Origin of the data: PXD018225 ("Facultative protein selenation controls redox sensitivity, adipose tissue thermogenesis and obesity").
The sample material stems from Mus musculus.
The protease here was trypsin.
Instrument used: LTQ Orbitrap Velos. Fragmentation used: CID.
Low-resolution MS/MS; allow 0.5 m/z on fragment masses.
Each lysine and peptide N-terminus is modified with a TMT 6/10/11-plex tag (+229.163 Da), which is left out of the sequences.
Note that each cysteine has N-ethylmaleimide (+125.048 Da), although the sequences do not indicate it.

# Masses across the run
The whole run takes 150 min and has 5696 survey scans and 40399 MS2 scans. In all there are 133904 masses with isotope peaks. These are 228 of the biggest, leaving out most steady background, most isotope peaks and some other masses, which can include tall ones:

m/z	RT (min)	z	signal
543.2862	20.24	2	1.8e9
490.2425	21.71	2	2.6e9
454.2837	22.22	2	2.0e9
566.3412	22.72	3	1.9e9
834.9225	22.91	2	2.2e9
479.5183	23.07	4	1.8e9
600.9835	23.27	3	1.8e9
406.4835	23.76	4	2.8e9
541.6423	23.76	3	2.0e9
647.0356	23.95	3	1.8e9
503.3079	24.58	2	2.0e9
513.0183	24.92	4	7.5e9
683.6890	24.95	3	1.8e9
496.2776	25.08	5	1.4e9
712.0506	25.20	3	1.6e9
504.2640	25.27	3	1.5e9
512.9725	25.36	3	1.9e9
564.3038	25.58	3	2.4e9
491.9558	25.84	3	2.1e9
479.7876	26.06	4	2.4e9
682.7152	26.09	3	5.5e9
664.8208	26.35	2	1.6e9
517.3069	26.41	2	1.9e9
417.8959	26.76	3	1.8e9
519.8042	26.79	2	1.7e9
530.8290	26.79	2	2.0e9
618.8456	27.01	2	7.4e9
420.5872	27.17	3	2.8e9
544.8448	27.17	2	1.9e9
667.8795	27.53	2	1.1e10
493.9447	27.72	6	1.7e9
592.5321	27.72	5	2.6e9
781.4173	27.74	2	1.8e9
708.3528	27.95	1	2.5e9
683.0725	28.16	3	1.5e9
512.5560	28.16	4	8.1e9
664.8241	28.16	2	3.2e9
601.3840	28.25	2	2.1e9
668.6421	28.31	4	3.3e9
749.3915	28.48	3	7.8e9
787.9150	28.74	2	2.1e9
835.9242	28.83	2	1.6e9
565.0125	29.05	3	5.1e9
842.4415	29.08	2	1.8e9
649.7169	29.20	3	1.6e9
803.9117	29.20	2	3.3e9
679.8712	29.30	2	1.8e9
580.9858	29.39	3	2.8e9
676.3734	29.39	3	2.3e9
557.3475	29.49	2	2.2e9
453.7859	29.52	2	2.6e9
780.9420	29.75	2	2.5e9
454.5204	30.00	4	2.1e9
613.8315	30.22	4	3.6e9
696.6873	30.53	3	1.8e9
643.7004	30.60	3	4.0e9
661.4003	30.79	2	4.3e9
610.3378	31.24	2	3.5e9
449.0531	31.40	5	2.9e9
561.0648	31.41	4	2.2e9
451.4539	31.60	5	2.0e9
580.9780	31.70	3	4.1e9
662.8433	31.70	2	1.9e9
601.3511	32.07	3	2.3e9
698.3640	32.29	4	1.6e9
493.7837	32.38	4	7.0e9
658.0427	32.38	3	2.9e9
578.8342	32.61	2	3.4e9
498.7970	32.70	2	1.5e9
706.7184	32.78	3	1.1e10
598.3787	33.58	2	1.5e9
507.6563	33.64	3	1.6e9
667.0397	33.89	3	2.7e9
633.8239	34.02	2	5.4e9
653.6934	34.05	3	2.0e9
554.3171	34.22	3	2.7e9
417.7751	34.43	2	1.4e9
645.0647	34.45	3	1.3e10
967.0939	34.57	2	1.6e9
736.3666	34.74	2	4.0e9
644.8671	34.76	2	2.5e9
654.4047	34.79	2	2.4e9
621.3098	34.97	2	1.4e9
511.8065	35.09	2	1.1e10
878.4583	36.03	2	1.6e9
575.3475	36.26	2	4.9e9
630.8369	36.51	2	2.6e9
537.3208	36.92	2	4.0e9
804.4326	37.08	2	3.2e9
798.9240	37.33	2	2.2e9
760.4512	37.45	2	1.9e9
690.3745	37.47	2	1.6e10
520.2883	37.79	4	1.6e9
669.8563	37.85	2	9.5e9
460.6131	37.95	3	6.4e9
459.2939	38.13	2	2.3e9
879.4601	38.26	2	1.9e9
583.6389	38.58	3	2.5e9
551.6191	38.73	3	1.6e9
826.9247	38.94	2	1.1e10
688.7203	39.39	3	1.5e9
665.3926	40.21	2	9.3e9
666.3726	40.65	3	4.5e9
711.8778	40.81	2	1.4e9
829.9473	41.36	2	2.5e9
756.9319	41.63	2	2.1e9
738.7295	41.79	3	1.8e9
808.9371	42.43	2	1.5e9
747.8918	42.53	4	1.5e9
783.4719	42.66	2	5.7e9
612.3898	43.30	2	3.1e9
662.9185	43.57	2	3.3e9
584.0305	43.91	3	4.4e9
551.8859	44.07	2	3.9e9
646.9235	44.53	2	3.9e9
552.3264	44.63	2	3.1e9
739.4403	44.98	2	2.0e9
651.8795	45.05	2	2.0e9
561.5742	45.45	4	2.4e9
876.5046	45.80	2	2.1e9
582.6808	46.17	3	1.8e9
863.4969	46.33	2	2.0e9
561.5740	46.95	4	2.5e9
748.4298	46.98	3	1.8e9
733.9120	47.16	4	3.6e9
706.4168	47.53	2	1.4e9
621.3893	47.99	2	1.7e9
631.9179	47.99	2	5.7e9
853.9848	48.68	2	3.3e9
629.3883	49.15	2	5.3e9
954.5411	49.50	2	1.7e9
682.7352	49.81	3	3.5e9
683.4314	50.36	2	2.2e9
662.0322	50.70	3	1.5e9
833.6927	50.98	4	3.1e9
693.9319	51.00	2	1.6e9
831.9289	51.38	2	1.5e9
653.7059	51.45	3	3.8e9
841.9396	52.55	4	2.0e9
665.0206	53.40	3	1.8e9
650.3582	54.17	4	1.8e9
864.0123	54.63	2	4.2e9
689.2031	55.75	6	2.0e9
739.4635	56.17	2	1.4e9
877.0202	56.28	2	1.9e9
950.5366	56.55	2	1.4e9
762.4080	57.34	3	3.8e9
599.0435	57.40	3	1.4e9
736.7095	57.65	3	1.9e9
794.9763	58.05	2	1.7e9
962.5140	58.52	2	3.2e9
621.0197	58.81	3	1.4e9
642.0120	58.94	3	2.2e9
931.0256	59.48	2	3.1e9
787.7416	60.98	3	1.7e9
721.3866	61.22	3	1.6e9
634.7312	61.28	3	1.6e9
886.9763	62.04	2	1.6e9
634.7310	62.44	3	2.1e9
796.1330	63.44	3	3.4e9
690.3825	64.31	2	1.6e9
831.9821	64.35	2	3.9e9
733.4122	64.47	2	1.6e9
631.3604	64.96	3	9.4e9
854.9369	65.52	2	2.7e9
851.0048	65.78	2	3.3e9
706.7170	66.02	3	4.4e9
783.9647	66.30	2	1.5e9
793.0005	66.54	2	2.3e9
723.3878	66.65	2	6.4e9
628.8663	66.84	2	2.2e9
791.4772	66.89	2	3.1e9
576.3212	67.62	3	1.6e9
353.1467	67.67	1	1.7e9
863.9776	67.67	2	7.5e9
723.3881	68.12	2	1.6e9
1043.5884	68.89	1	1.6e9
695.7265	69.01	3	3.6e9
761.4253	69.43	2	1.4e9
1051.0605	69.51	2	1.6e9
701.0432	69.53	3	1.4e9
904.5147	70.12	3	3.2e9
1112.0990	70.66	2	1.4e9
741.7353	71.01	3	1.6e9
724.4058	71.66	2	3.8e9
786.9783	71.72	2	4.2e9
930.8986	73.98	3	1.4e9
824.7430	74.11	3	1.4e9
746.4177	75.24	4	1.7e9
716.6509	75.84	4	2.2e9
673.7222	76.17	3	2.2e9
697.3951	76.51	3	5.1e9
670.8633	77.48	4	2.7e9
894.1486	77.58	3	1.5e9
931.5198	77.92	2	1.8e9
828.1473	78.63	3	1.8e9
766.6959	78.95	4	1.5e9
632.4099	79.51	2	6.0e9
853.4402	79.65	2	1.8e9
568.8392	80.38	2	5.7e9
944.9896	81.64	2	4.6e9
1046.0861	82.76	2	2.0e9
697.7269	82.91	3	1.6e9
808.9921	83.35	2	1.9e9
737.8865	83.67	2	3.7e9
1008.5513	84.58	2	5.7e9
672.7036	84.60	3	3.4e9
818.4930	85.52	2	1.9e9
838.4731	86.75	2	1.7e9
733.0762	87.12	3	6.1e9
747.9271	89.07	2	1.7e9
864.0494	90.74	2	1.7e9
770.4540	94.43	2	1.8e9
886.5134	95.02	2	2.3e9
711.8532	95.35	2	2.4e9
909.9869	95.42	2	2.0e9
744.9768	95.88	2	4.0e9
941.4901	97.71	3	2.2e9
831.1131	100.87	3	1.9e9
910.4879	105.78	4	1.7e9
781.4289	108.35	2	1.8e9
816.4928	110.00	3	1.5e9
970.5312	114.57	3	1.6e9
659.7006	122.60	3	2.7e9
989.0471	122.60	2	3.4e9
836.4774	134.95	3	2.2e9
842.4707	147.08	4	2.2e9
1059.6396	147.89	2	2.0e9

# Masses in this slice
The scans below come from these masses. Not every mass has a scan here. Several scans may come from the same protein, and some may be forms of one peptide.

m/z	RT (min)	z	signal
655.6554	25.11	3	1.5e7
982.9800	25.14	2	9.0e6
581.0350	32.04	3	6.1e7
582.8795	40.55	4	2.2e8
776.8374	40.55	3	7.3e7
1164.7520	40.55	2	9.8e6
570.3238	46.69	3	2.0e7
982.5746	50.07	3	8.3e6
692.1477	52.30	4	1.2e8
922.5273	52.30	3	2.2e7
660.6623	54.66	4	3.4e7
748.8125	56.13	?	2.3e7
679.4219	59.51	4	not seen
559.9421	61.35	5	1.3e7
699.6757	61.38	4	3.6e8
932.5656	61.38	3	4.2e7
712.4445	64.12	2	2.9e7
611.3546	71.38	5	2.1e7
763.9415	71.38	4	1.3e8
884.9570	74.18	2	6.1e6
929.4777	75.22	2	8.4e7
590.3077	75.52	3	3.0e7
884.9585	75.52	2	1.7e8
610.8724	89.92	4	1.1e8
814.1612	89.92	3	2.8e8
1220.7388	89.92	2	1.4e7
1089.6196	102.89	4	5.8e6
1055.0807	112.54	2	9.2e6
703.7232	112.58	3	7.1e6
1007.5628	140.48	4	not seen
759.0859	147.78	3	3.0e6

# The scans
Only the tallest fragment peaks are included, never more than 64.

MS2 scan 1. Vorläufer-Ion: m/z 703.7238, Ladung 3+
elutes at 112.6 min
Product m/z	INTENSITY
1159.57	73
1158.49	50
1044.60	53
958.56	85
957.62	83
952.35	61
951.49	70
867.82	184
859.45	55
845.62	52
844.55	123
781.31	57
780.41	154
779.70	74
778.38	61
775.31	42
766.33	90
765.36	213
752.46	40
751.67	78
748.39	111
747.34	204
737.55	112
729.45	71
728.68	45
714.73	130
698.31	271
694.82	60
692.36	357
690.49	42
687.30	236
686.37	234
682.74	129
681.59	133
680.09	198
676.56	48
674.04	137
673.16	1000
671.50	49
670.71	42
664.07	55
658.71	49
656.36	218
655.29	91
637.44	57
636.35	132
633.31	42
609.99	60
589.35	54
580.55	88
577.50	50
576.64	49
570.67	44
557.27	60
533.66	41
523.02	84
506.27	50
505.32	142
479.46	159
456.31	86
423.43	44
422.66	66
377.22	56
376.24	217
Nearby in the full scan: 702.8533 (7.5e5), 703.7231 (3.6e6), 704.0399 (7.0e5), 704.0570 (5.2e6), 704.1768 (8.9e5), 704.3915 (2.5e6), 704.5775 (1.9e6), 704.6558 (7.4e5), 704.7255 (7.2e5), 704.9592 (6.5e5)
Peak annotations: 376.24 [y(1)] | 377.22 [y(1) iso1] | 456.31 [b(2)] | 479.46 [b(6)^2] | 505.32 [y(2)] | 506.27 [y(2) iso1] | 523.02 [b(7)^2] | 633.31 [y(8)^2] | 636.35 [y(3)] | 637.44 [y(3) iso1] | 673.16 [b(9)^2] | 681.59 [b(4)] | 714.73 [y(9)^2] | 737.55 [b(10)^2] | 747.34 [y(4)-H2O] | 765.36 [y(4)] | 766.33 [y(4) iso1] | 844.55 [b(5)] | 845.62 [b(5) iso1] | 867.82 [b(12)^2] | 951.49 [y(5)] | 957.62 [b(6)] | 1044.60 [b(7)]
Matches: {"ILPQYLSNWT(+27.99)MEK": "90%"}
Source protein: Apoptosis-inducing factor 1, mitochondrial (Aifm1, Q9Z0X1)

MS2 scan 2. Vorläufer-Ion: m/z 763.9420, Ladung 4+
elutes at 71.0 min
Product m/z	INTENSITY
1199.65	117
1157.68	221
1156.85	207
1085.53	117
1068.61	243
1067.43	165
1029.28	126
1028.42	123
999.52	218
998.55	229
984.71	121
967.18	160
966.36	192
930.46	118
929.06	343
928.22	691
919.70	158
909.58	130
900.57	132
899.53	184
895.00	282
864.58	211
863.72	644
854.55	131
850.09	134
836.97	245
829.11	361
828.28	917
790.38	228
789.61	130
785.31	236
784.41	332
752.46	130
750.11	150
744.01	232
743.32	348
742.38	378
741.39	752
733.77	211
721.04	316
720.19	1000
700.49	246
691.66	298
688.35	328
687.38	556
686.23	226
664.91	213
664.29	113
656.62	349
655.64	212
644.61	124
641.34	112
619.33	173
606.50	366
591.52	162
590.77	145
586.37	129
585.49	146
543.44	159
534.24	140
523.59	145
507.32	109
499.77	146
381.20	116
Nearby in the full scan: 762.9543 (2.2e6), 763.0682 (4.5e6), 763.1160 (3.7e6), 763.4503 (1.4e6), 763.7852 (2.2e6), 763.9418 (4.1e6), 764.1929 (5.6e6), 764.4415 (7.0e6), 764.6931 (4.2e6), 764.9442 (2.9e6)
Peak annotations: 507.32 [y(2)] | 606.50 [y(6)^2] | 664.29 [b(11)^2] | 687.38 [b(5)] | 688.35 [b(5) iso1] | 720.19 [y(9)^2] | 741.39 [y(4)] | 742.38 [y(4) iso1] | 784.41 [b(6)] | 828.28 [y(11)^2] | 854.55 [y(5)] | 863.72 [y(12)^2] | 899.53 [b(7)] | 900.57 [b(7) iso1] | 928.22 [y(13)^2] | 984.71 [y(14)^2] | 998.55 [b(8)] | 1028.42 [y(15)^2] | 1085.53 [b(9)] | 1156.85 [b(19)^2]
Matches: {"VSVATPDVSLEASEGAVKLPHMK": "99%"}
Source protein: AHNAK nucleoprotein (Ahnak, E9Q616)

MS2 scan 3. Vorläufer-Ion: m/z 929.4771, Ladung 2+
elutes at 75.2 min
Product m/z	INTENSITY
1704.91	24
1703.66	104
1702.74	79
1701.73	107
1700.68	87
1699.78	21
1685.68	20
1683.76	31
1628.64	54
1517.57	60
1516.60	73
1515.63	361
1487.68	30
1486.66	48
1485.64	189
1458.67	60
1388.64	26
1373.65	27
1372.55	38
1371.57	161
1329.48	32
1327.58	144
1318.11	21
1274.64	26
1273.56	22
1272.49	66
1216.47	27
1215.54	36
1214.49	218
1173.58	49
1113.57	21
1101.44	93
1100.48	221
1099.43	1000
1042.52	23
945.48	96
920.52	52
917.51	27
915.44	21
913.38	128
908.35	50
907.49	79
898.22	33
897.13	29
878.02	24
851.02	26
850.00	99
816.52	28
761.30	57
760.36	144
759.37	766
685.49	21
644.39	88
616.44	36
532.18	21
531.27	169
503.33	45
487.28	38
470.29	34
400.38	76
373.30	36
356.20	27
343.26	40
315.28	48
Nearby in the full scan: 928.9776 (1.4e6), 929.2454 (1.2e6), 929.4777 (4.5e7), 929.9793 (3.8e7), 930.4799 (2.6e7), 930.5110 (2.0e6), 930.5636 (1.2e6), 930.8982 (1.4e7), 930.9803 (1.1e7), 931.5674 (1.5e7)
Peak annotations: 315.28 [a(1)] | 343.26 [b(1)] | 356.20 [y(3)-NH3] | 373.30 [y(3)] | 487.28 [y(4)] | 503.33 [a(3)] | 531.27 [b(3)] | 532.18 [b(3) iso1] | 616.44 [a(4)] | 644.39 [b(4)] | 685.49 [y(6)] | 759.37 [b(5)] | 760.36 [b(5) iso1] | 816.52 [b(6)] | 913.38 [y(7)] | 917.51 [a(7)] | 920.52 [precursor-H2O^2] | 945.48 [b(7)] | 1042.52 [y(8)] | 1099.43 [y(9)] | 1100.48 [y(9) iso1] | 1173.58 [b(8)] | 1214.49 [y(10)] | 1215.54 [y(10) iso1] | 1272.49 [b(9)] | 1273.56 [b(9) iso1] | 1327.58 [y(11)] | 1371.57 [b(10)] | 1372.55 [b(10) iso1] | 1458.67 [y(12)] | 1485.64 [b(11)] | 1486.66 [b(11) iso1] | 1515.63 [y(13)] | 1516.60 [y(13) iso1] | 1683.76 [b(13)]
Matches: {"IGMIDGECVVNPTR": "99%"}
Source protein: Polyribonucleotide nucleotidyltransferase 1, mitochondrial (Pnpt1, Q8K1R3)

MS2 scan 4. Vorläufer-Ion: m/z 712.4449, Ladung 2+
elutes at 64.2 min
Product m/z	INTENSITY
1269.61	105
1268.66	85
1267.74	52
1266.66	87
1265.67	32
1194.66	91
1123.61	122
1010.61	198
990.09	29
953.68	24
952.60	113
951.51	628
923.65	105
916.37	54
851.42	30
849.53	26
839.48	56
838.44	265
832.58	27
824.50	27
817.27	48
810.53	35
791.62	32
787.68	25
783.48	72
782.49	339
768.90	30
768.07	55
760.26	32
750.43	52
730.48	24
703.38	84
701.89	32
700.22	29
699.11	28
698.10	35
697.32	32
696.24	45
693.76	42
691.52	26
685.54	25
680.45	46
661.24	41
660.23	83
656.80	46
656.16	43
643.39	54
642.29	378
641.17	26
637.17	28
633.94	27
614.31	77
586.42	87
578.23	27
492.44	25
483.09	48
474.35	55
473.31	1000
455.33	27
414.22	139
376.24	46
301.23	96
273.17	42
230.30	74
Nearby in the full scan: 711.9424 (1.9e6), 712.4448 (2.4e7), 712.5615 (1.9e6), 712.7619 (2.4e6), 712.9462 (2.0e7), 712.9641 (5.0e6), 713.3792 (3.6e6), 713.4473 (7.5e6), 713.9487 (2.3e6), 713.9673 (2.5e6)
Peak annotations: 273.17 [a(1)] | 301.23 [b(1)] | 376.24 [y(1)] | 414.22 [b(2)] | 455.33 [y(2)-H2O] | 473.31 [y(2)] | 474.35 [y(2) iso1] | 586.42 [y(3)] | 614.31 [a(3)] | 642.29 [b(3)] | 643.39 [b(3) iso1] | 685.54 [y(4)] | 703.38 [precursor-H2O^2] | 782.49 [y(5)] | 783.48 [y(5) iso1] | 838.44 [b(5)] | 839.48 [b(5) iso1] | 951.51 [b(6)] | 952.60 [b(6) iso1] | 1010.61 [y(6)] | 1123.61 [y(7)]
Matches: {"ALCPVIPK": "99%"}
Source protein: Polyribonucleotide nucleotidyltransferase 1, mitochondrial (Pnpt1, Q8K1R3)

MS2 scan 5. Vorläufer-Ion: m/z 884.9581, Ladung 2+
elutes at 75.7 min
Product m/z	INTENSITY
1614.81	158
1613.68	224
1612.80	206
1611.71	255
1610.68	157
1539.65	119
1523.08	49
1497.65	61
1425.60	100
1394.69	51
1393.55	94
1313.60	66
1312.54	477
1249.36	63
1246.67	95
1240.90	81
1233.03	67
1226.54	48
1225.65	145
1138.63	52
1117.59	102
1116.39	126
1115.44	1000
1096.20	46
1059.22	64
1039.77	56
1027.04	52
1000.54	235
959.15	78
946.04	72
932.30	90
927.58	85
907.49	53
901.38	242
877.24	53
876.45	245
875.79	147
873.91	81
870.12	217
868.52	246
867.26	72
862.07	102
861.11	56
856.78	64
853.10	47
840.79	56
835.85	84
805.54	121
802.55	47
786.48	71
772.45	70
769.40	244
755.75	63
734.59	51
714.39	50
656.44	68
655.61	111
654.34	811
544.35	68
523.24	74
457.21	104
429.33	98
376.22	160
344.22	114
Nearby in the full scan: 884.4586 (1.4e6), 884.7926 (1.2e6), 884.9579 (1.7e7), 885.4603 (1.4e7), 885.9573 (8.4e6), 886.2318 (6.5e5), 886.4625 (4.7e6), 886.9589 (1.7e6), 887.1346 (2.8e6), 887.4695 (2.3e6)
Peak annotations: 344.22 [b(1)] | 376.22 [y(1)] | 429.33 [a(2)] | 457.21 [b(2)] | 523.24 [y(2)] | 544.35 [b(3)] | 654.34 [y(3)] | 769.40 [y(4)] | 772.45 [b(4)] | 868.52 [y(5)] | 875.79 [precursor-H2O^2] | 901.38 [b(5)] | 1000.54 [b(6)] | 1115.44 [b(7)] | 1116.39 [b(7) iso1] | 1225.65 [y(7)] | 1226.54 [y(7) iso1] | 1246.67 [b(8)] | 1312.54 [y(8)] | 1313.60 [y(8) iso1] | 1393.55 [b(9)] | 1394.69 [b(9) iso1] | 1425.60 [y(9)]
Matches: {"NISCEVDMFK": "99%"}
Source protein: Polyribonucleotide nucleotidyltransferase 1, mitochondrial (Pnpt1, Q8K1R3)

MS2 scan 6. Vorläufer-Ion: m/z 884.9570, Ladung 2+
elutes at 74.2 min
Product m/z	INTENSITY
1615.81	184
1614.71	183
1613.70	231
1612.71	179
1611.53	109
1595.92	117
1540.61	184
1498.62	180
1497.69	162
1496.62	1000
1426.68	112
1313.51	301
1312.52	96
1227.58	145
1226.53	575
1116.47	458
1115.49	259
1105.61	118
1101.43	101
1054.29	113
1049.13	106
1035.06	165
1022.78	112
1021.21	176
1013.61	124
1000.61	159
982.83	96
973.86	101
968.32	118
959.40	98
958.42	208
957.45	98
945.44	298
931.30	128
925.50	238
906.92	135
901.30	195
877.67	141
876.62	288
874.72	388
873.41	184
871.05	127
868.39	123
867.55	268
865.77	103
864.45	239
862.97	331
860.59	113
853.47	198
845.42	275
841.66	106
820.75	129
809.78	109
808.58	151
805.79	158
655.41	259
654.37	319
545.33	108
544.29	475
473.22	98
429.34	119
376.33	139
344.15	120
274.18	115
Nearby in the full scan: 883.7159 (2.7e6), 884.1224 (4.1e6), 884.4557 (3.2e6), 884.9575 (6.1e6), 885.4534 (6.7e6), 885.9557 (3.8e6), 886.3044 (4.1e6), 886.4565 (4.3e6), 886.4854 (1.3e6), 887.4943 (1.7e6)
The same precursor as scan 5, but 2 min earlier. Shared peaks include that scan's b(1), b(3), b(5), b(6), b(7), y(1), y(3) and y(8).
Peak annotations: 344.15 [b(1)] | 376.33 [y(1)] | 429.34 [a(2)] | 544.29 [b(3)] | 545.33 [b(3) iso1] | 654.37 [y(3)] | 901.30 [b(5)] | 1000.61 [b(6)] | 1115.49 [b(7)] | 1312.52 [y(8)]
Matches: {"NISCEVDMFK": "90%"}
Source protein: Polyribonucleotide nucleotidyltransferase 1, mitochondrial (Pnpt1, Q8K1R3)

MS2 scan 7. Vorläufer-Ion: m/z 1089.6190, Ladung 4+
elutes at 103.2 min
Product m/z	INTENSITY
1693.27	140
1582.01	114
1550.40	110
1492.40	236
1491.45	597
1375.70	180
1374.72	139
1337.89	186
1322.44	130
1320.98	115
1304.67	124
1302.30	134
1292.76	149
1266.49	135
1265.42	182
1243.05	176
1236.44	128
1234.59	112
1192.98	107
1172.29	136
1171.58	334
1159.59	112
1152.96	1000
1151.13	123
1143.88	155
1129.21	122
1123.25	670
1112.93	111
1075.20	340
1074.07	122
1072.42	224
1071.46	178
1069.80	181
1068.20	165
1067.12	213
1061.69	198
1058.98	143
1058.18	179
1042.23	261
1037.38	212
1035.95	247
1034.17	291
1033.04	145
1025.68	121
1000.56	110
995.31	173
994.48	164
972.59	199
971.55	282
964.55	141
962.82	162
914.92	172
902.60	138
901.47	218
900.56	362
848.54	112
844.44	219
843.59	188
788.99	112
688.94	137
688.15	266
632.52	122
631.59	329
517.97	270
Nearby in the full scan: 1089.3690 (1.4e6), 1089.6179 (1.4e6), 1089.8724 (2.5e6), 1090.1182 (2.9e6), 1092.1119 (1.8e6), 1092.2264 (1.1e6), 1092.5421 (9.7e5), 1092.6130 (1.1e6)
Peak annotations: 517.97 [b(5)^2] | 631.59 [y(4)] | 632.52 [y(4) iso1] | 688.15 [b(8)^2] | 843.59 [y(6)] | 900.56 [y(7)] | 901.47 [y(7) iso1] | 971.55 [y(8)] | 972.59 [y(8) iso1] | 994.48 [y(26)^3] | 1112.93 [y(18)^2] | 1171.58 [b(28)^3] | 1320.98 [y(22)^2] | 1374.72 [b(8)]
Matches: {"KQGFDLNIPGGEIDTSLKAPDVDVSVAGPDAALK as its M+1 isotope": "30%", "KQGFDLN(+0.98)IPGGEIDTSLKAPDVDVSVAGPDAALK": "25%", "KQ(+0.98)GFDLNIPGGEIDTSLKAPDVDVSVAGPDAALK": "10%"}
Source protein: AHNAK nucleoprotein (Ahnak, E9Q616), if the peptide is right

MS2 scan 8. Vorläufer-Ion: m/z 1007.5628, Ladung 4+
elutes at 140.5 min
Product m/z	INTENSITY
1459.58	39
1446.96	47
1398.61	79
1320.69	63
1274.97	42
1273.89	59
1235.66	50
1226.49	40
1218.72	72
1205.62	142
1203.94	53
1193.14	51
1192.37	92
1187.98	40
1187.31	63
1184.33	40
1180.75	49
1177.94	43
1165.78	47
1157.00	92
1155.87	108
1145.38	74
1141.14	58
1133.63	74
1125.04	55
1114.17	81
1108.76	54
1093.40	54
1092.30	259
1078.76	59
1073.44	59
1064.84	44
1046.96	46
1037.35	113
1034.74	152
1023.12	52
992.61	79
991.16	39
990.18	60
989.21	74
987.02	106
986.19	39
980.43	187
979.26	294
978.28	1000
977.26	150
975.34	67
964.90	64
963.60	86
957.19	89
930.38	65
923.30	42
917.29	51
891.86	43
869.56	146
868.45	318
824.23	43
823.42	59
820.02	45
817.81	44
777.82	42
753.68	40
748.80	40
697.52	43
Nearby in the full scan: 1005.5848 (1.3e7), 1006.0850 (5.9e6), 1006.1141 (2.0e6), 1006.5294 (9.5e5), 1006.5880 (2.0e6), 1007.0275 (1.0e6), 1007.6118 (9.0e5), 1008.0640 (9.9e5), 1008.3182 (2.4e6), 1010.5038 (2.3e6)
Peak annotations: 868.45 [b(5)] | 869.56 [b(5) iso1] | 978.28 [y(15)^2] | 1034.74 [y(16)^2] | 1037.35 [b(16)^2] | 1092.30 [y(17)^2] | 1273.89 [y(8)] | 1274.97 [y(8) iso1]
Matches: {"SIYFQPPSFYVSAQDLPNIENGGVAVLTGKK": "90%"}
Source protein: Apoptosis-inducing factor 1, mitochondrial (Aifm1, Q9Z0X1)

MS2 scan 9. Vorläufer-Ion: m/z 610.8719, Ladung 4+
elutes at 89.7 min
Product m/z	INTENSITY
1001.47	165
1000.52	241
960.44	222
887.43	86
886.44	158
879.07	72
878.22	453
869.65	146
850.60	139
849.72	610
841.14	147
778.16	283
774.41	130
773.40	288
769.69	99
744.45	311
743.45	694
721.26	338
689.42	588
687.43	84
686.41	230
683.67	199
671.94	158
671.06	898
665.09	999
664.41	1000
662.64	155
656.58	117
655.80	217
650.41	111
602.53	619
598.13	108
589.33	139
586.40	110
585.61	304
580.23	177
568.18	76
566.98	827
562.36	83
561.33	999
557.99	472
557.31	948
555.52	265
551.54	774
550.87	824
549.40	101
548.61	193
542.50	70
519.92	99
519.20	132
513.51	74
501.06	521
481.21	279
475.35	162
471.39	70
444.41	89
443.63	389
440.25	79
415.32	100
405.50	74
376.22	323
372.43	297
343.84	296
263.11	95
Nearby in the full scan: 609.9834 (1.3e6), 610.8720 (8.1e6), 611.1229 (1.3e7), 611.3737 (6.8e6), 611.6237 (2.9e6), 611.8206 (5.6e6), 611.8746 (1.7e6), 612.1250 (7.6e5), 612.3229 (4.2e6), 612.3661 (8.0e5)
Peak annotations: 343.84 [y(4)^2] | 372.43 [y(5)^2] | 376.22 [y(1)] | 475.35 [y(2)] | 481.21 [y(9)^3] | 519.20 [y(10)^3] | 550.87 [y(6)^2] | 557.31 [b(8)^2] | 561.33 [b(3)] | 562.36 [b(3) iso1] | 589.33 [y(3)] | 664.41 [y(8)^2] | 671.06 [b(10)^2] | 686.41 [y(4)] | 687.43 [y(4) iso1] | 721.26 [y(9)^2] | 743.45 [y(5)] | 744.45 [y(5) iso1] | 773.40 [b(5)] | 774.41 [b(5) iso1] | 778.16 [y(10)^2] | 849.72 [b(11)^2] | 878.22 [b(12)^2] | 886.44 [b(6)] | 887.43 [b(6) iso1] | 1000.52 [b(7)] | 1001.47 [b(7) iso1]
Matches: {"ISMPDLNLNLKGPNVK": "99%"}
Source protein: AHNAK nucleoprotein (Ahnak, E9Q616)

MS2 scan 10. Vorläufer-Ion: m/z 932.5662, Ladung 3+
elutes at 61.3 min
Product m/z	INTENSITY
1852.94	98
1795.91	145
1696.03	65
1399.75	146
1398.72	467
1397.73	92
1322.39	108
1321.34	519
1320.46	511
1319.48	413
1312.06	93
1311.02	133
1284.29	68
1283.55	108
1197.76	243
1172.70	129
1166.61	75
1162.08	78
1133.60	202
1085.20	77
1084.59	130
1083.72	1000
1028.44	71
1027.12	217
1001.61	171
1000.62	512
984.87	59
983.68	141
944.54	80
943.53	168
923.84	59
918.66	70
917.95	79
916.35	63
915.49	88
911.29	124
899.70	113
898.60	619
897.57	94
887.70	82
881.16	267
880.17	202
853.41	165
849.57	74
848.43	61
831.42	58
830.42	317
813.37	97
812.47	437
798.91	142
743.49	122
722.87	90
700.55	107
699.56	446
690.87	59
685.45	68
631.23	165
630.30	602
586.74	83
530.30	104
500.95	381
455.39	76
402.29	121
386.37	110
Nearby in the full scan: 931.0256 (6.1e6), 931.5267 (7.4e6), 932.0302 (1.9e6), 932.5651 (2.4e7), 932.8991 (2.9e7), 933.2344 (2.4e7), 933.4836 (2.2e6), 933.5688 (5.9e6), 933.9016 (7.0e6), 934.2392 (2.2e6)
Peak annotations: 402.29 [b(2)] | 455.39 [y(2)-H2O] | 500.95 [y(5)^2] | 530.30 [y(3)] | 630.30 [b(4)] | 631.23 [b(4) iso1] | 685.45 [y(13)^3] | 699.56 [b(9)^2] | 722.87 [y(14)^3] | 743.49 [b(5)] | 798.91 [y(16)^3] | 812.47 [b(11)^2] | 830.42 [b(6)] | 831.42 [b(6) iso1] | 887.70 [y(4)] | 898.60 [b(13)^2] | 915.49 [a(7)] | 917.95 [y(11)-H2O^2] | 943.53 [b(7)] | 944.54 [b(7) iso1] | 983.68 [y(12)^2] | 1000.62 [y(5)] | 1001.61 [y(5) iso1] | 1027.12 [y(13)^2] | 1083.72 [y(14)^2] | 1133.60 [b(15)^2] | 1162.08 [b(16)^2] | 1172.70 [y(7)] | 1197.76 [y(16)^2] | 1397.73 [b(9)] | 1398.72 [y(9)] | 1399.75 [y(9) iso1] | 1795.91 [b(13)]
Matches: {"GDLDISIPKPEGDLKGPK": "99%"}
Source protein: AHNAK nucleoprotein (Ahnak, E9Q616)

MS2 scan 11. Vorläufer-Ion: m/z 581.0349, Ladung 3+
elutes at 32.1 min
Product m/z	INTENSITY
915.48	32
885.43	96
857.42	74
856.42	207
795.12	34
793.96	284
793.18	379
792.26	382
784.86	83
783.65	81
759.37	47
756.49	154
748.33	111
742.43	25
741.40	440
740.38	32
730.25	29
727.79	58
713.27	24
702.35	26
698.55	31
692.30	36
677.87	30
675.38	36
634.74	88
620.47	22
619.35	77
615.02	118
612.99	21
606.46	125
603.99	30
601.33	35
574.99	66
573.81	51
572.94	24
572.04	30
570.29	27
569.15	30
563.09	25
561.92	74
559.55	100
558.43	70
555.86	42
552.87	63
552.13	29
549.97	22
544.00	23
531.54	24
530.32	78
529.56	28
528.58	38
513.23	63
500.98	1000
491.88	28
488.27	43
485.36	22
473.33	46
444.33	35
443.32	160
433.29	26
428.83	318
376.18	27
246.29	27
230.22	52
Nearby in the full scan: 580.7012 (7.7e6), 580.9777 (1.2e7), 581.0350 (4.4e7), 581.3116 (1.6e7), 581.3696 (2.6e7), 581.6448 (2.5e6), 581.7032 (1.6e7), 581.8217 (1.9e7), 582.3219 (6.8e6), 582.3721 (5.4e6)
Peak annotations: 376.18 [y(1)] | 473.33 [y(2)] | 485.36 [a(3)] | 500.98 [y(5)^2] | 530.32 [y(3)] | 558.43 [y(6)^2] | 606.46 [b(7)^2] | 615.02 [y(7)^2] | 634.74 [b(8)^2] | 741.40 [b(5)] | 742.43 [b(5) iso1]
Matches: {"GPELDLKGPK": "99%"}
Source protein: AHNAK nucleoprotein (Ahnak, E9Q616)

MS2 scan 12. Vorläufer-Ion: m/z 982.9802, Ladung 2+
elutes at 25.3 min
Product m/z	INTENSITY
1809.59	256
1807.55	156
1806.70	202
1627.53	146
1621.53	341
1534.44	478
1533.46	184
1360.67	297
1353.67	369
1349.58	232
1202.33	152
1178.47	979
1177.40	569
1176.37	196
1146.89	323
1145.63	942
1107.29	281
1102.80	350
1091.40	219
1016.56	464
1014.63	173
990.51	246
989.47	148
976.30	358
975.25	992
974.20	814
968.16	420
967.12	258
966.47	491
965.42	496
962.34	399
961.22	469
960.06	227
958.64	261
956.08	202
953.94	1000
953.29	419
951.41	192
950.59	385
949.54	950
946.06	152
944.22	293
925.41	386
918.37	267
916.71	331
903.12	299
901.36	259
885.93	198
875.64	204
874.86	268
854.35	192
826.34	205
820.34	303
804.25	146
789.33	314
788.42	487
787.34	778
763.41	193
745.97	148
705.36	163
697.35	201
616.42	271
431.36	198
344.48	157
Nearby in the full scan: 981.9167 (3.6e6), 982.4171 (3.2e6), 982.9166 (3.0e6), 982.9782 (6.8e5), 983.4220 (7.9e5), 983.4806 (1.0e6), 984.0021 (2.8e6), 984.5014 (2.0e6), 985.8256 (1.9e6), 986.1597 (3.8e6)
Peak annotations: 431.36 [y(4)] | 616.42 [b(4)] | 763.41 [b(5)] | 820.34 [y(8)] | 901.36 [y(9)-H2O] | 949.54 [b(7)] | 950.59 [b(7) iso1] | 974.20 [precursor-H2O^2] | 1016.56 [y(10)] | 1145.63 [y(11) or b(9)] | 1202.33 [y(12)] | 1349.58 [y(13)] | 1360.67 [b(11)]
Matches: {"SSIVM(+15.99)GEPVSQSSNSNP": "90%"}
Source protein: Polyribonucleotide nucleotidyltransferase 1, mitochondrial (Pnpt1, Q8K1R3)

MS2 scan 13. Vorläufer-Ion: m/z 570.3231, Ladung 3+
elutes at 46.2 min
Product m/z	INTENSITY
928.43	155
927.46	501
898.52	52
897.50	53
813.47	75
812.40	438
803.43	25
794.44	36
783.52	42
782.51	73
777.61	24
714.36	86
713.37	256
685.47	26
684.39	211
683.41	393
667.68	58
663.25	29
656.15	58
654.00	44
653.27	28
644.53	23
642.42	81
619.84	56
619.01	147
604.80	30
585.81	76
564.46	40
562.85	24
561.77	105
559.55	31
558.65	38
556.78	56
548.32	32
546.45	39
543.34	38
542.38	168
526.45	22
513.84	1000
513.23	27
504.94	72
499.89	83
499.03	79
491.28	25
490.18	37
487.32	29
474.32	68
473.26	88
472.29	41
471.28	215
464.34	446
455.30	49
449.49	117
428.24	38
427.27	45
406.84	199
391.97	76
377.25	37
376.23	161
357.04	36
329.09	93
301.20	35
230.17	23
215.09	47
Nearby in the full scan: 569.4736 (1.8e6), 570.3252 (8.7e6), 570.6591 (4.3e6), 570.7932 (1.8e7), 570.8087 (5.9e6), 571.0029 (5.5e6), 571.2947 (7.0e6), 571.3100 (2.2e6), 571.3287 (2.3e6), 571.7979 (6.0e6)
Peak annotations: 301.20 [b(1)] | 376.23 [y(1)] | 377.25 [y(1) iso1] | 406.84 [b(6)^2] | 449.49 [y(6)^2] | 464.34 [b(7)^2] | 473.26 [y(2)] | 487.32 [b(3)] | 513.84 [b(8)^2] | 619.01 [b(10)^2] | 683.41 [y(4)] | 684.39 [y(4) iso1] | 713.37 [b(5)] | 714.36 [b(5) iso1] | 782.51 [y(5)] | 783.52 [y(5) iso1] | 794.44 [b(6)-H2O] | 812.40 [b(6)] | 813.47 [b(6) iso1] | 897.50 [y(6)] | 927.46 [b(7)] | 928.43 [b(7) iso1]
Matches: {"AEGPEVDVN(-17.03)LPK": "75%"}
Source protein: AHNAK nucleoprotein (Ahnak, E9Q616), if the peptide is right

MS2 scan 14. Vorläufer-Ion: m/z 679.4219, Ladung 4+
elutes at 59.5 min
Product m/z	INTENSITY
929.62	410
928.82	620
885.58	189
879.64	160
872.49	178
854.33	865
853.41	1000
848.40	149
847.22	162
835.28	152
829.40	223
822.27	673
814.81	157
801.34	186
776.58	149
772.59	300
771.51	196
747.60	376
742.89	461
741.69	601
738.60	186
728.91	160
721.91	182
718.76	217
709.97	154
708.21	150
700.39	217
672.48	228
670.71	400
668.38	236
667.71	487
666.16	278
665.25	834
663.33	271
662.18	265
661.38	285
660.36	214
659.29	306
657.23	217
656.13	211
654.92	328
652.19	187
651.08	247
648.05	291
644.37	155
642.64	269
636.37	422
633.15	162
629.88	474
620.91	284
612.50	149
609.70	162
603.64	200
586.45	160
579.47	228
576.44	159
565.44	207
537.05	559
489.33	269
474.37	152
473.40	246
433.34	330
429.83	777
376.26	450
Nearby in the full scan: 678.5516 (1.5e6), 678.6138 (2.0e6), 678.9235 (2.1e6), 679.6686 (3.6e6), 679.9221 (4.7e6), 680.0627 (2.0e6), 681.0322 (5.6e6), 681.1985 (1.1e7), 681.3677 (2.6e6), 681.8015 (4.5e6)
Peak annotations: 376.26 [y(1)] | 429.83 [b(4)^2] | 489.33 [y(2)] | 537.05 [b(6)^2] | 586.45 [b(7)^2 or y(3)-H2O] | 629.88 [b(8)^2] | 661.38 [y(4)] | 672.48 [y(8)^2] | 728.91 [y(9)^2] | 772.59 [y(10)^2] | 822.27 [y(11)^2] | 879.64 [y(12)^2]
Matches: {"VKGDVDVSLPKVEGDLK": "99%"}
Source protein: AHNAK nucleoprotein (Ahnak, E9Q616)

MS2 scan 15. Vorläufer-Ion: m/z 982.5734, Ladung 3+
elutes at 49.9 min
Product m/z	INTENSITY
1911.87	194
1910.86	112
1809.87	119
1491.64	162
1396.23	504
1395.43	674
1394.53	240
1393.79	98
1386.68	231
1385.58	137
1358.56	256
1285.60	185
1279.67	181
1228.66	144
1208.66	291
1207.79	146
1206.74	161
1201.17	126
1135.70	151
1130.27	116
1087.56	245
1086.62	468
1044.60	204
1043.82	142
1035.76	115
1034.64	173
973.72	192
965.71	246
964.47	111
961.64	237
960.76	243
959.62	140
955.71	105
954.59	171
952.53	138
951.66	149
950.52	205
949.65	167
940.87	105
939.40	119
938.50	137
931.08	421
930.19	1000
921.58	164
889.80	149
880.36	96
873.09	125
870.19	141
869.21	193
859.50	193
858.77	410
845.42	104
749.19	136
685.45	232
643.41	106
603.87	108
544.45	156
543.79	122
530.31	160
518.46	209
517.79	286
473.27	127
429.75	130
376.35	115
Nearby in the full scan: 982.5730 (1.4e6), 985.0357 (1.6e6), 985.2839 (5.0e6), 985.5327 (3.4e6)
Peak annotations: 376.35 [y(1)] | 429.75 [b(4)^2] | 473.27 [y(2)] | 517.79 [y(5)^2] | 530.31 [y(3)] | 543.79 [b(6)^2] | 603.87 [y(7)^2] | 643.41 [b(9)^2] | 749.19 [b(11)^2] | 858.77 [y(12)^2] | 873.09 [y(19)^3] | 930.19 [y(14)^2] | 954.59 [b(5)-NH3] | 955.71 [b(5)-NH3 iso1] | 1034.64 [y(5)] | 1035.76 [y(5) iso1] | 1086.62 [b(6)] | 1087.56 [b(6) iso1] | 1130.27 [y(18)^2] | 1206.74 [y(7)] | 1207.79 [y(7) iso1] | 1208.66 [b(17)^2] | 1228.66 [b(8)] | 1285.60 [b(9) or b(19)^2] | 1910.86 [b(15)]
Matches: {"VKGDLDAAGPNLEGDFKGPK as its M+1 isotope": "98%"}
Source protein: AHNAK nucleoprotein (Ahnak, E9Q616)

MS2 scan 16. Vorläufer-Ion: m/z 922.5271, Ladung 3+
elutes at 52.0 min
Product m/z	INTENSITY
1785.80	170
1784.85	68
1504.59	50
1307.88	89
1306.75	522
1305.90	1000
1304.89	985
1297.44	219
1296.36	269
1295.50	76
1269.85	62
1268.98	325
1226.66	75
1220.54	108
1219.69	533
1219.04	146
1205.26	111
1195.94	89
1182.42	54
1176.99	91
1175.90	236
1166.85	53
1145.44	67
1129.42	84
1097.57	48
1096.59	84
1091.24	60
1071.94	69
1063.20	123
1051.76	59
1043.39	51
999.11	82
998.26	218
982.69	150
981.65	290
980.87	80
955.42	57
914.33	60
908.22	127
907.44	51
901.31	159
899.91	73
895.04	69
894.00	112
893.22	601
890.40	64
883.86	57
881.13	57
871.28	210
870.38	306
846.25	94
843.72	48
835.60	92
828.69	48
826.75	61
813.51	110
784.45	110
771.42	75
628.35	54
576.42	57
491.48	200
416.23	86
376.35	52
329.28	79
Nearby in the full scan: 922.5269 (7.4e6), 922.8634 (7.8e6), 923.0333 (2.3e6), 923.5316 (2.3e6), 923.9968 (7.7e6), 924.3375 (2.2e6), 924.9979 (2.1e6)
Peak annotations: 329.28 [b(1)] | 376.35 [y(1)] | 416.23 [b(2)] | 491.48 [y(4)^2] | 771.42 [b(5)] | 784.45 [y(13)^3] | 813.51 [y(14)^3] | 835.60 [b(10)^2] | 883.86 [b(11)-H2O^2] | 893.22 [b(11)^2] | 955.42 [b(7)] | 981.65 [y(4)] | 982.69 [y(4) iso1] | 998.26 [y(10)^2] | 1071.94 [b(12)^2] | 1096.59 [y(5)] | 1097.57 [y(5) iso1] | 1145.44 [b(13)^2] | 1166.85 [y(13)-H2O^2] | 1175.90 [y(13)^2] | 1195.94 [b(14)^2] | 1219.04 [y(14)^2] | 1784.85 [b(11)]
Matches: {"VSPEEAIKCEDKFTK": "99%"}
Source protein: Eukaryotic translation initiation factor 2 subunit 1 (Eif2s1, Q6ZWX6)

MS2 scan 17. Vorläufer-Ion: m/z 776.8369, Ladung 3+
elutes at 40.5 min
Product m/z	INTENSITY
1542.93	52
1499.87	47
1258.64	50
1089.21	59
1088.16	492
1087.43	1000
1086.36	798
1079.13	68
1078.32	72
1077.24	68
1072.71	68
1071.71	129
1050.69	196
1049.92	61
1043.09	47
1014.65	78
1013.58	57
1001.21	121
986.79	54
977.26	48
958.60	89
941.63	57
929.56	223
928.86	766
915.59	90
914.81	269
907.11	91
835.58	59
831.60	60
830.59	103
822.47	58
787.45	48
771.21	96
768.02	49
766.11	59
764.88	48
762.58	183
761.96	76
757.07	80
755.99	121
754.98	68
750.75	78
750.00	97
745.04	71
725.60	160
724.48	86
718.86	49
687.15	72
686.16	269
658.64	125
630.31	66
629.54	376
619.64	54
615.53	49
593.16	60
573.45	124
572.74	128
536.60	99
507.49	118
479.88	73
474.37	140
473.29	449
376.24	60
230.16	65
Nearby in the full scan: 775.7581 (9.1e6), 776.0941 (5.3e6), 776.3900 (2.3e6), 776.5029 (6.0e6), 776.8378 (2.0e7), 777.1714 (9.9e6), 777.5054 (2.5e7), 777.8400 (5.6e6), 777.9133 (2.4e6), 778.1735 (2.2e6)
Peak annotations: 376.24 [y(1)] | 473.29 [y(2)] | 474.37 [y(2) iso1] | 479.88 [y(4)^2] | 507.49 [b(5)^2] | 536.60 [y(5)^2] | 572.74 [b(6)^2] | 593.16 [y(6)^2] | 629.54 [b(7)^2] | 658.64 [y(7)^2] | 686.16 [b(8)^2] | 750.00 [b(9)^2] | 762.58 [y(9)-H2O^2] | 787.45 [b(3)] | 830.59 [y(3)] | 831.60 [y(3) iso1] | 928.86 [b(10)^2] | 941.63 [y(4)-NH3] | 958.60 [y(4)] | 977.26 [b(11)^2] | 1013.58 [b(5)] | 1071.71 [y(5)] | 1072.71 [y(5) iso1]
Matches: {"VKTPEMIIQKPK": "99%"}
Source protein: AHNAK nucleoprotein (Ahnak, E9Q616)

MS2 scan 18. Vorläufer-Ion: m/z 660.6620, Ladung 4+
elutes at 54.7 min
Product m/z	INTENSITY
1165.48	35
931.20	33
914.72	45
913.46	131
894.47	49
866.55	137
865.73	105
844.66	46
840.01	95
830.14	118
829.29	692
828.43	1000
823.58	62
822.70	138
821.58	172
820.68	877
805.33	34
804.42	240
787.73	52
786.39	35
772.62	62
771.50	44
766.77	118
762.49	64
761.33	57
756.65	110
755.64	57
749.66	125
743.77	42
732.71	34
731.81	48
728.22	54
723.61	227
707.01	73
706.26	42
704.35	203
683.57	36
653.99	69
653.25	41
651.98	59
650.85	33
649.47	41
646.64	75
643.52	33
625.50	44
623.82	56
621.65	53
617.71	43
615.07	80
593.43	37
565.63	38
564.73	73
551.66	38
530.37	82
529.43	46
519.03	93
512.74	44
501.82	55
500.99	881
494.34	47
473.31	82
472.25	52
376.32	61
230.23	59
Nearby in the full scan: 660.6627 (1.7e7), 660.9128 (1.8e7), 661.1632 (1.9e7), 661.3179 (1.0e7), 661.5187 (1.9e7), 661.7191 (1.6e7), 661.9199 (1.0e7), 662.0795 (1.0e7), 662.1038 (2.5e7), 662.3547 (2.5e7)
Against scan 11, the neutral mass is about 898.54 Da heavier. Shared peaks include scan 11's y(1), y(2), y(3), y(5)^2 and y(7)^2.
Peak annotations: 376.32 [y(1)] | 472.25 [b(2)] | 473.31 [y(2)] | 500.99 [y(5)^2] | 529.43 [b(3)] | 530.37 [y(3)] | 615.07 [y(7)^2] | 704.35 [b(13)^3 or y(13)^3] | 723.61 [y(14)^3] | 728.22 [y(9)^2] | 756.65 [y(10)^2] | 766.77 [y(15)^3] | 771.50 [b(5)] | 820.68 [b(11)^2]
Matches: {"IEGELKGPELDLKGPK": "99%"}
Source protein: AHNAK nucleoprotein (Ahnak, E9Q616)

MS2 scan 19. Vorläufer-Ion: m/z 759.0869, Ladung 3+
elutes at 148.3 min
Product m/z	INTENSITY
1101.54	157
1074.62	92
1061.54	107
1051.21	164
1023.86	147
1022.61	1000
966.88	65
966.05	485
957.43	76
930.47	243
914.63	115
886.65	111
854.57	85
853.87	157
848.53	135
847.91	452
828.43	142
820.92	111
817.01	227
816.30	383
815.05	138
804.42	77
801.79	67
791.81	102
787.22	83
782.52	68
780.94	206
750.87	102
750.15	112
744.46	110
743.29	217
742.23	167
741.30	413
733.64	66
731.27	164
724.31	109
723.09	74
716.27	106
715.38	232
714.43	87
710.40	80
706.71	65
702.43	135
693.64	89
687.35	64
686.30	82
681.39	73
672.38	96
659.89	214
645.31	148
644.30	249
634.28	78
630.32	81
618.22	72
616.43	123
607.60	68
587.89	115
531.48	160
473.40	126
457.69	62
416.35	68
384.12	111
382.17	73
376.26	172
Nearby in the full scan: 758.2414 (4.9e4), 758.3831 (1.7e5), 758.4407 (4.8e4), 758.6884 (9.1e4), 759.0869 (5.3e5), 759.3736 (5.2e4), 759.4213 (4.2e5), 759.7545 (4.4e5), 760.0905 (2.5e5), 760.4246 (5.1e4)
Peak annotations: 416.35 [y(4)] | 587.89 [b(10)^2] | 616.43 [b(11)^2] | 630.32 [b(4)] | 644.30 [y(5)] | 659.89 [b(12)^2] | 681.39 [y(12)^2] | 715.38 [y(6)] | 716.27 [y(6) iso1] | 724.31 [b(13)^2] | 780.94 [b(14)^2] | 782.52 [b(6)-H2O] | 816.30 [b(15)^2] | 828.43 [y(7)] | 914.63 [b(8) or y(18)-H2O^2] | 930.47 [b(16)^2] | 957.43 [y(8)] | 966.05 [b(17)^2] | 1022.61 [b(18)^2] | 1051.21 [b(19)^2] | 1061.54 [b(9)] | 1101.54 [y(10)]
Matches: {"SITVIGGGFLGSELACALGR": "99%"}
Source protein: Apoptosis-inducing factor 1, mitochondrial (Aifm1, Q9Z0X1)

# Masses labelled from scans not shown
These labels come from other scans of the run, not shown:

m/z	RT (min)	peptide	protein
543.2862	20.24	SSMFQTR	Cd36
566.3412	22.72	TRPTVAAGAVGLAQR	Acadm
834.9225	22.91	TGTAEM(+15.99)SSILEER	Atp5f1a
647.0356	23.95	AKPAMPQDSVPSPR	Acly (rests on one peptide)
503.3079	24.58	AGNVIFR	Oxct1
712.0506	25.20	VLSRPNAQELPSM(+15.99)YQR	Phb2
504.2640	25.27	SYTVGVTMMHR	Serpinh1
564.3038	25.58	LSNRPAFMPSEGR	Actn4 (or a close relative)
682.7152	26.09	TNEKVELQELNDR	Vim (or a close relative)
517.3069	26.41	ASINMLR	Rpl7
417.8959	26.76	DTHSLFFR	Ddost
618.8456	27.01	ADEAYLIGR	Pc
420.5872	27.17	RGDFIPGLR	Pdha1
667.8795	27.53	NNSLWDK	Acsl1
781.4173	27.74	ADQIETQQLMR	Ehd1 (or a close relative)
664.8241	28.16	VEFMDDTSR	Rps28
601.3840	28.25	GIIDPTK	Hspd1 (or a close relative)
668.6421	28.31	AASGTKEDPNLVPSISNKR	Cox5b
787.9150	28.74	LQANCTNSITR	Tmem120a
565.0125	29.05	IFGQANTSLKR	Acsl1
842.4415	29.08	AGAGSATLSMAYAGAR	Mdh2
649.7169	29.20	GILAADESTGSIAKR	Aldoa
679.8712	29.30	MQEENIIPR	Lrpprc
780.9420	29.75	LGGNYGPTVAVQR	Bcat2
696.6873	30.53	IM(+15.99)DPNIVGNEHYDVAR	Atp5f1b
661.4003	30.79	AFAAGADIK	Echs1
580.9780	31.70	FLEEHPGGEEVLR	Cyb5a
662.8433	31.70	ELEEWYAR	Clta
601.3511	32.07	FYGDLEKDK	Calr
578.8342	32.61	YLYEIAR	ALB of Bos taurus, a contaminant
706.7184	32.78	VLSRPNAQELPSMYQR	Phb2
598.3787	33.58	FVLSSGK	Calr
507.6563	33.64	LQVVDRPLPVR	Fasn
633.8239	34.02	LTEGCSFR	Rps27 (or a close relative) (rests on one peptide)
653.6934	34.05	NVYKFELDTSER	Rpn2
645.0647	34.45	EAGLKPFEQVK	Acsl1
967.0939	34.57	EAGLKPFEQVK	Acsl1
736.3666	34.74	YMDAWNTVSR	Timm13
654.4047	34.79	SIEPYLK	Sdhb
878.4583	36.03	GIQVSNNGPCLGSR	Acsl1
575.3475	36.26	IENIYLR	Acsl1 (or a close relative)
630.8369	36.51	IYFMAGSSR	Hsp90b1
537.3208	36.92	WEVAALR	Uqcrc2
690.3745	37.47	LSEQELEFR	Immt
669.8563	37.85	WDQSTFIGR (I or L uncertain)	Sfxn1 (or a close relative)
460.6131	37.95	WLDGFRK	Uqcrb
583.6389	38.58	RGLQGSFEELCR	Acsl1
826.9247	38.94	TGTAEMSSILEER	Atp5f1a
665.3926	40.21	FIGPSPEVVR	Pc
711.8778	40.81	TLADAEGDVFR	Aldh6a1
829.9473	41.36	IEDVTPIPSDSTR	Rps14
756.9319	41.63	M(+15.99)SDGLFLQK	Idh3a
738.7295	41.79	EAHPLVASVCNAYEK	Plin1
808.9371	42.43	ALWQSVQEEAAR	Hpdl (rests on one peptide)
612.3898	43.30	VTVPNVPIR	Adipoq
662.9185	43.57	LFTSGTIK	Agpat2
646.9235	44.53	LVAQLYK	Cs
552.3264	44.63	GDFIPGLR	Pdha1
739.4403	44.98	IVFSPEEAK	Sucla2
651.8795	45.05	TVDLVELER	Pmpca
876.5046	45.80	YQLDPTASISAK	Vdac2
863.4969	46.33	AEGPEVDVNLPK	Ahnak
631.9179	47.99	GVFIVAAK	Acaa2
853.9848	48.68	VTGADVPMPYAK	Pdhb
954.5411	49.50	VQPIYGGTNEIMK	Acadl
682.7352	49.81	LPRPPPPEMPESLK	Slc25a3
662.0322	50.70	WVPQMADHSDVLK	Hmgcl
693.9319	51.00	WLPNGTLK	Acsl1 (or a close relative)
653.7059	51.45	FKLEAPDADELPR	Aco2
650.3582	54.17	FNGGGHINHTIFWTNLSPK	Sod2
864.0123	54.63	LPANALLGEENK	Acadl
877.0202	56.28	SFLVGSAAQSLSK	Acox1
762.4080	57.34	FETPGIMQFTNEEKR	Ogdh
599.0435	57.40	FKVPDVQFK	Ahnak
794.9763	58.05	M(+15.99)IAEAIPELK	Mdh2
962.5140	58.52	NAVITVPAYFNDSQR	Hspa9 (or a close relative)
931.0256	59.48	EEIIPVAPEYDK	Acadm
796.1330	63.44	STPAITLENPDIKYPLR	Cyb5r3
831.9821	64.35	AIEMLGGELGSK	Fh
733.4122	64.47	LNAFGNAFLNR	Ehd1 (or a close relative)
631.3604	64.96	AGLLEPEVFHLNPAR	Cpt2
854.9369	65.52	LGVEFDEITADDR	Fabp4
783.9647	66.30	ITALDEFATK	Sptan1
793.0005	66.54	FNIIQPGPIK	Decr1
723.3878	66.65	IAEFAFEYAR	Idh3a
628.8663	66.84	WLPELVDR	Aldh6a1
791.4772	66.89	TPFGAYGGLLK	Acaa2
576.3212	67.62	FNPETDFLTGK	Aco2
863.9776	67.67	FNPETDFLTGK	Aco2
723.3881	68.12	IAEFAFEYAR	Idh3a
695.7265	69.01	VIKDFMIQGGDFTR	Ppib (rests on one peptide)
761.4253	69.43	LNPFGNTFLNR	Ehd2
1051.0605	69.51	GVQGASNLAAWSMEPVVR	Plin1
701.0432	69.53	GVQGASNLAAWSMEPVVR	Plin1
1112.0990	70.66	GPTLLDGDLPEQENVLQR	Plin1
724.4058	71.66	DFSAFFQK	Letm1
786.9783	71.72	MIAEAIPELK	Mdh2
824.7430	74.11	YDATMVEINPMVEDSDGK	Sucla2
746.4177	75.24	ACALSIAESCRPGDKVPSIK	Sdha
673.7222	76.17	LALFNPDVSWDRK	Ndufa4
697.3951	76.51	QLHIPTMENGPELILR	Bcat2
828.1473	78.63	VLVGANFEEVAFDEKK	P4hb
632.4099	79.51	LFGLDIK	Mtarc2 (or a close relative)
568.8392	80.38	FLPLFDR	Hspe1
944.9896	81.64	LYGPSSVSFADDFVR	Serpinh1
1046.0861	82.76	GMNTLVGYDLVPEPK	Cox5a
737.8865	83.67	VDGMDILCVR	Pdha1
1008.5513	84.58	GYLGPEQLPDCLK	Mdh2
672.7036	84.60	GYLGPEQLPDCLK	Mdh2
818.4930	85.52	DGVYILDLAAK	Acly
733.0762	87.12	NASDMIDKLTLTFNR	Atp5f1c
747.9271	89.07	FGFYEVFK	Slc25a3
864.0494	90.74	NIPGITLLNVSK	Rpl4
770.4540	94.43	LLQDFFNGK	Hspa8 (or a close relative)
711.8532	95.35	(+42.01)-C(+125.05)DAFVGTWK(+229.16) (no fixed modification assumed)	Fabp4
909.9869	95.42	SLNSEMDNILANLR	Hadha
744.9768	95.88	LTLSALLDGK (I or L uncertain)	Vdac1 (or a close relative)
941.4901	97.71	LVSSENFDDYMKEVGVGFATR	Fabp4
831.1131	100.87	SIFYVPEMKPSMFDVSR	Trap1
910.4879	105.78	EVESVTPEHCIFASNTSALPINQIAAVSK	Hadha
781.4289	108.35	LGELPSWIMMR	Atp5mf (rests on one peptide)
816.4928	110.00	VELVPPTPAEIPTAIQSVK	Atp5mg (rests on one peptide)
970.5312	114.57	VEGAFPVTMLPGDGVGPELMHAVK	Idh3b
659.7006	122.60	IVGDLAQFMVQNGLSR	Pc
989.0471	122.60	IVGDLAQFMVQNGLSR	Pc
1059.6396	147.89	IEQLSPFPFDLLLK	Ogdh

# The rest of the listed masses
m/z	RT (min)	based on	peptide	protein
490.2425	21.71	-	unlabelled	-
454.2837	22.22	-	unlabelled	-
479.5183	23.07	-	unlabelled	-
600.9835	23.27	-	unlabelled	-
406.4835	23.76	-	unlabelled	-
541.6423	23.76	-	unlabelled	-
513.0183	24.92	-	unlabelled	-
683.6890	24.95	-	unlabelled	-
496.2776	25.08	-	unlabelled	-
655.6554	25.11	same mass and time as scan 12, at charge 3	SSIVM(+15.99)GEPVSQSSNSNP	Pnpt1
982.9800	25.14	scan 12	SSIVM(+15.99)GEPVSQSSNSNP	Pnpt1
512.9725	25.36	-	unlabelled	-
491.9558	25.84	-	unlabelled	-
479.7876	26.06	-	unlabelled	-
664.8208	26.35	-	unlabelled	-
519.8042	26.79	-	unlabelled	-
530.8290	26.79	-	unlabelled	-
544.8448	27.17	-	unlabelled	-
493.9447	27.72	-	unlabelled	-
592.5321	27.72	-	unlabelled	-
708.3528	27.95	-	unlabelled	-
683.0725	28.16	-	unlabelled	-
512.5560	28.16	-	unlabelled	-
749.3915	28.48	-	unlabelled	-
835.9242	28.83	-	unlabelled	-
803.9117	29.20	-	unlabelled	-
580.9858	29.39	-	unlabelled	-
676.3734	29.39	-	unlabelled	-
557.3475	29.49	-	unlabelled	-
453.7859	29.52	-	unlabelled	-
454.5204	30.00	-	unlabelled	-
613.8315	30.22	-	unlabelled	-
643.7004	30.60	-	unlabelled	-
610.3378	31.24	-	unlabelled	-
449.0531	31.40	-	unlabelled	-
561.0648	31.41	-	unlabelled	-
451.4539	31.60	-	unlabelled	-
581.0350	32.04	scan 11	GPELDLKGPK	Ahnak
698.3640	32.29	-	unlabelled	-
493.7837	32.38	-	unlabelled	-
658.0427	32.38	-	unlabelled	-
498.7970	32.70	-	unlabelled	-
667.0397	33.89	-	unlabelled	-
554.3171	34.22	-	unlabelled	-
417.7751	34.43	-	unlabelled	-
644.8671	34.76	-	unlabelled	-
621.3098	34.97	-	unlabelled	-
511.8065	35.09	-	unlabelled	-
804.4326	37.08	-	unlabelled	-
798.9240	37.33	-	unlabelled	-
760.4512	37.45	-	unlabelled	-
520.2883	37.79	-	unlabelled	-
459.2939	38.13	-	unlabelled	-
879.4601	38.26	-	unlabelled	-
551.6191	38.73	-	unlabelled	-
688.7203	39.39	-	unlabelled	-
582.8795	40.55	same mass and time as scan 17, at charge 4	VKTPEMIIQKPK	Ahnak
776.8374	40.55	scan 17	VKTPEMIIQKPK	Ahnak
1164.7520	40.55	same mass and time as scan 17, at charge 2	VKTPEMIIQKPK	Ahnak
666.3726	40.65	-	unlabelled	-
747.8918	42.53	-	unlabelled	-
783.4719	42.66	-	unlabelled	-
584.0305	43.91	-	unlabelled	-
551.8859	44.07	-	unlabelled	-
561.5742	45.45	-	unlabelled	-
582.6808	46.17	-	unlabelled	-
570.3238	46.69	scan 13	AEGPEVDVN(-17.03)LPK (uncertain)	Ahnak, if the peptide is right
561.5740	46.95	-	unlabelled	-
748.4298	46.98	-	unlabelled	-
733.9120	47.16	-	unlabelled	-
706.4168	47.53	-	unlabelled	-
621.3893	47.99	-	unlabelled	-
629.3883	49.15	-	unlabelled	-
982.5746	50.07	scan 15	VKGDLDAAGPNLEGDFKGPK as its M+1 isotope	Ahnak
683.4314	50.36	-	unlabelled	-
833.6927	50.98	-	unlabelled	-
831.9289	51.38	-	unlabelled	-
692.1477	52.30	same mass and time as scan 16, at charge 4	VSPEEAIKCEDKFTK	Eif2s1
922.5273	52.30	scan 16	VSPEEAIKCEDKFTK	Eif2s1
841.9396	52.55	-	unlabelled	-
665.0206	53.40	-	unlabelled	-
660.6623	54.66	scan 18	IEGELKGPELDLKGPK	Ahnak
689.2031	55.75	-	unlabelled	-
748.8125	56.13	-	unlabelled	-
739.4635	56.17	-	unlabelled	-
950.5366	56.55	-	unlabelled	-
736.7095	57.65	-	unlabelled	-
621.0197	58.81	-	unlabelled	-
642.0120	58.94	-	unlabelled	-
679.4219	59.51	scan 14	VKGDVDVSLPKVEGDLK	Ahnak
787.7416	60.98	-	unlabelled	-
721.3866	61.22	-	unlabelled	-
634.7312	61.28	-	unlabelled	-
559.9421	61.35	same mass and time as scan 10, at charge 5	GDLDISIPKPEGDLKGPK	Ahnak
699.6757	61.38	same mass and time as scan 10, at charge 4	GDLDISIPKPEGDLKGPK	Ahnak
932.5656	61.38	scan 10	GDLDISIPKPEGDLKGPK	Ahnak
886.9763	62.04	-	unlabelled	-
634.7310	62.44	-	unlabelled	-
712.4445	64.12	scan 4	ALCPVIPK	Pnpt1
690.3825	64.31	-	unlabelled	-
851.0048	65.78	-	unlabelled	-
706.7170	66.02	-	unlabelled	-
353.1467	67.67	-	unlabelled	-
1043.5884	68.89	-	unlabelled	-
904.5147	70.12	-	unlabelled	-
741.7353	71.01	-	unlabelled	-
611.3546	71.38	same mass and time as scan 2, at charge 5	VSVATPDVSLEASEGAVKLPHMK	Ahnak
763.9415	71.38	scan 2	VSVATPDVSLEASEGAVKLPHMK	Ahnak
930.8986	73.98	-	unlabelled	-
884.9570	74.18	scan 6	NISCEVDMFK	Pnpt1
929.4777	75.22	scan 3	IGMIDGECVVNPTR	Pnpt1
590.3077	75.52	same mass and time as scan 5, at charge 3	NISCEVDMFK	Pnpt1
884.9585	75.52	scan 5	NISCEVDMFK	Pnpt1
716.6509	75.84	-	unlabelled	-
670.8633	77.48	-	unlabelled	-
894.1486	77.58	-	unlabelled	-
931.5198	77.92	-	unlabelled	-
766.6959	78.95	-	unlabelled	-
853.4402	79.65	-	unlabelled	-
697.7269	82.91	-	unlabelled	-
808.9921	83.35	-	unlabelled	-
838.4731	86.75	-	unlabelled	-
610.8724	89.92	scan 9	ISMPDLNLNLKGPNVK	Ahnak
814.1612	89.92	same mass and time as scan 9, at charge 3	ISMPDLNLNLKGPNVK	Ahnak
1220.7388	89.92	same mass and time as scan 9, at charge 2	ISMPDLNLNLKGPNVK	Ahnak
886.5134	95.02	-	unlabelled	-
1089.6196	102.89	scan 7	KQGFDLNIPGGEIDTSLKAPDVDVSVAGPDAALK as its M+1 isotope (only a guess)	Ahnak, if the peptide is right
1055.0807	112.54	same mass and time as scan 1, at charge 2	ILPQYLSNWT(+27.99)MEK	Aifm1
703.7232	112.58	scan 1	ILPQYLSNWT(+27.99)MEK	Aifm1
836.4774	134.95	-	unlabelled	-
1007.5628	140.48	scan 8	SIYFQPPSFYVSAQDLPNIENGGVAVLTGKK	Aifm1
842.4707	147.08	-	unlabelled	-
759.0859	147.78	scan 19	SITVIGGGFLGSELACALGR	Aifm1

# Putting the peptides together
- Scans 1, 8 and 19: 3 peptides of Apoptosis-inducing factor 1, mitochondrial (Aifm1, Q9Z0X1). These scans cover residues 201-231, 301-320 and 342-354 of its 612 residues.
- Scans 2, 9, 10, 11, 14, 15, 17 and 18: 8 peptides of AHNAK nucleoprotein (Ahnak, E9Q616). These scans cover residues 494-505, 1332-1348, 2321-2336, 2947-2962, 3157-3176, 4313-4330 and 5165-5187 of its 5656 residues. Scans 7 and 13 may belong here too.
- Scans 3, 4, 5, 6 and 12: 4 peptides of Polyribonucleotide nucleotidyltransferase 1, mitochondrial (Pnpt1, Q8K1R3). These scans cover residues 193-206, 369-378, 457-464 and 767-783 of its 783 residues.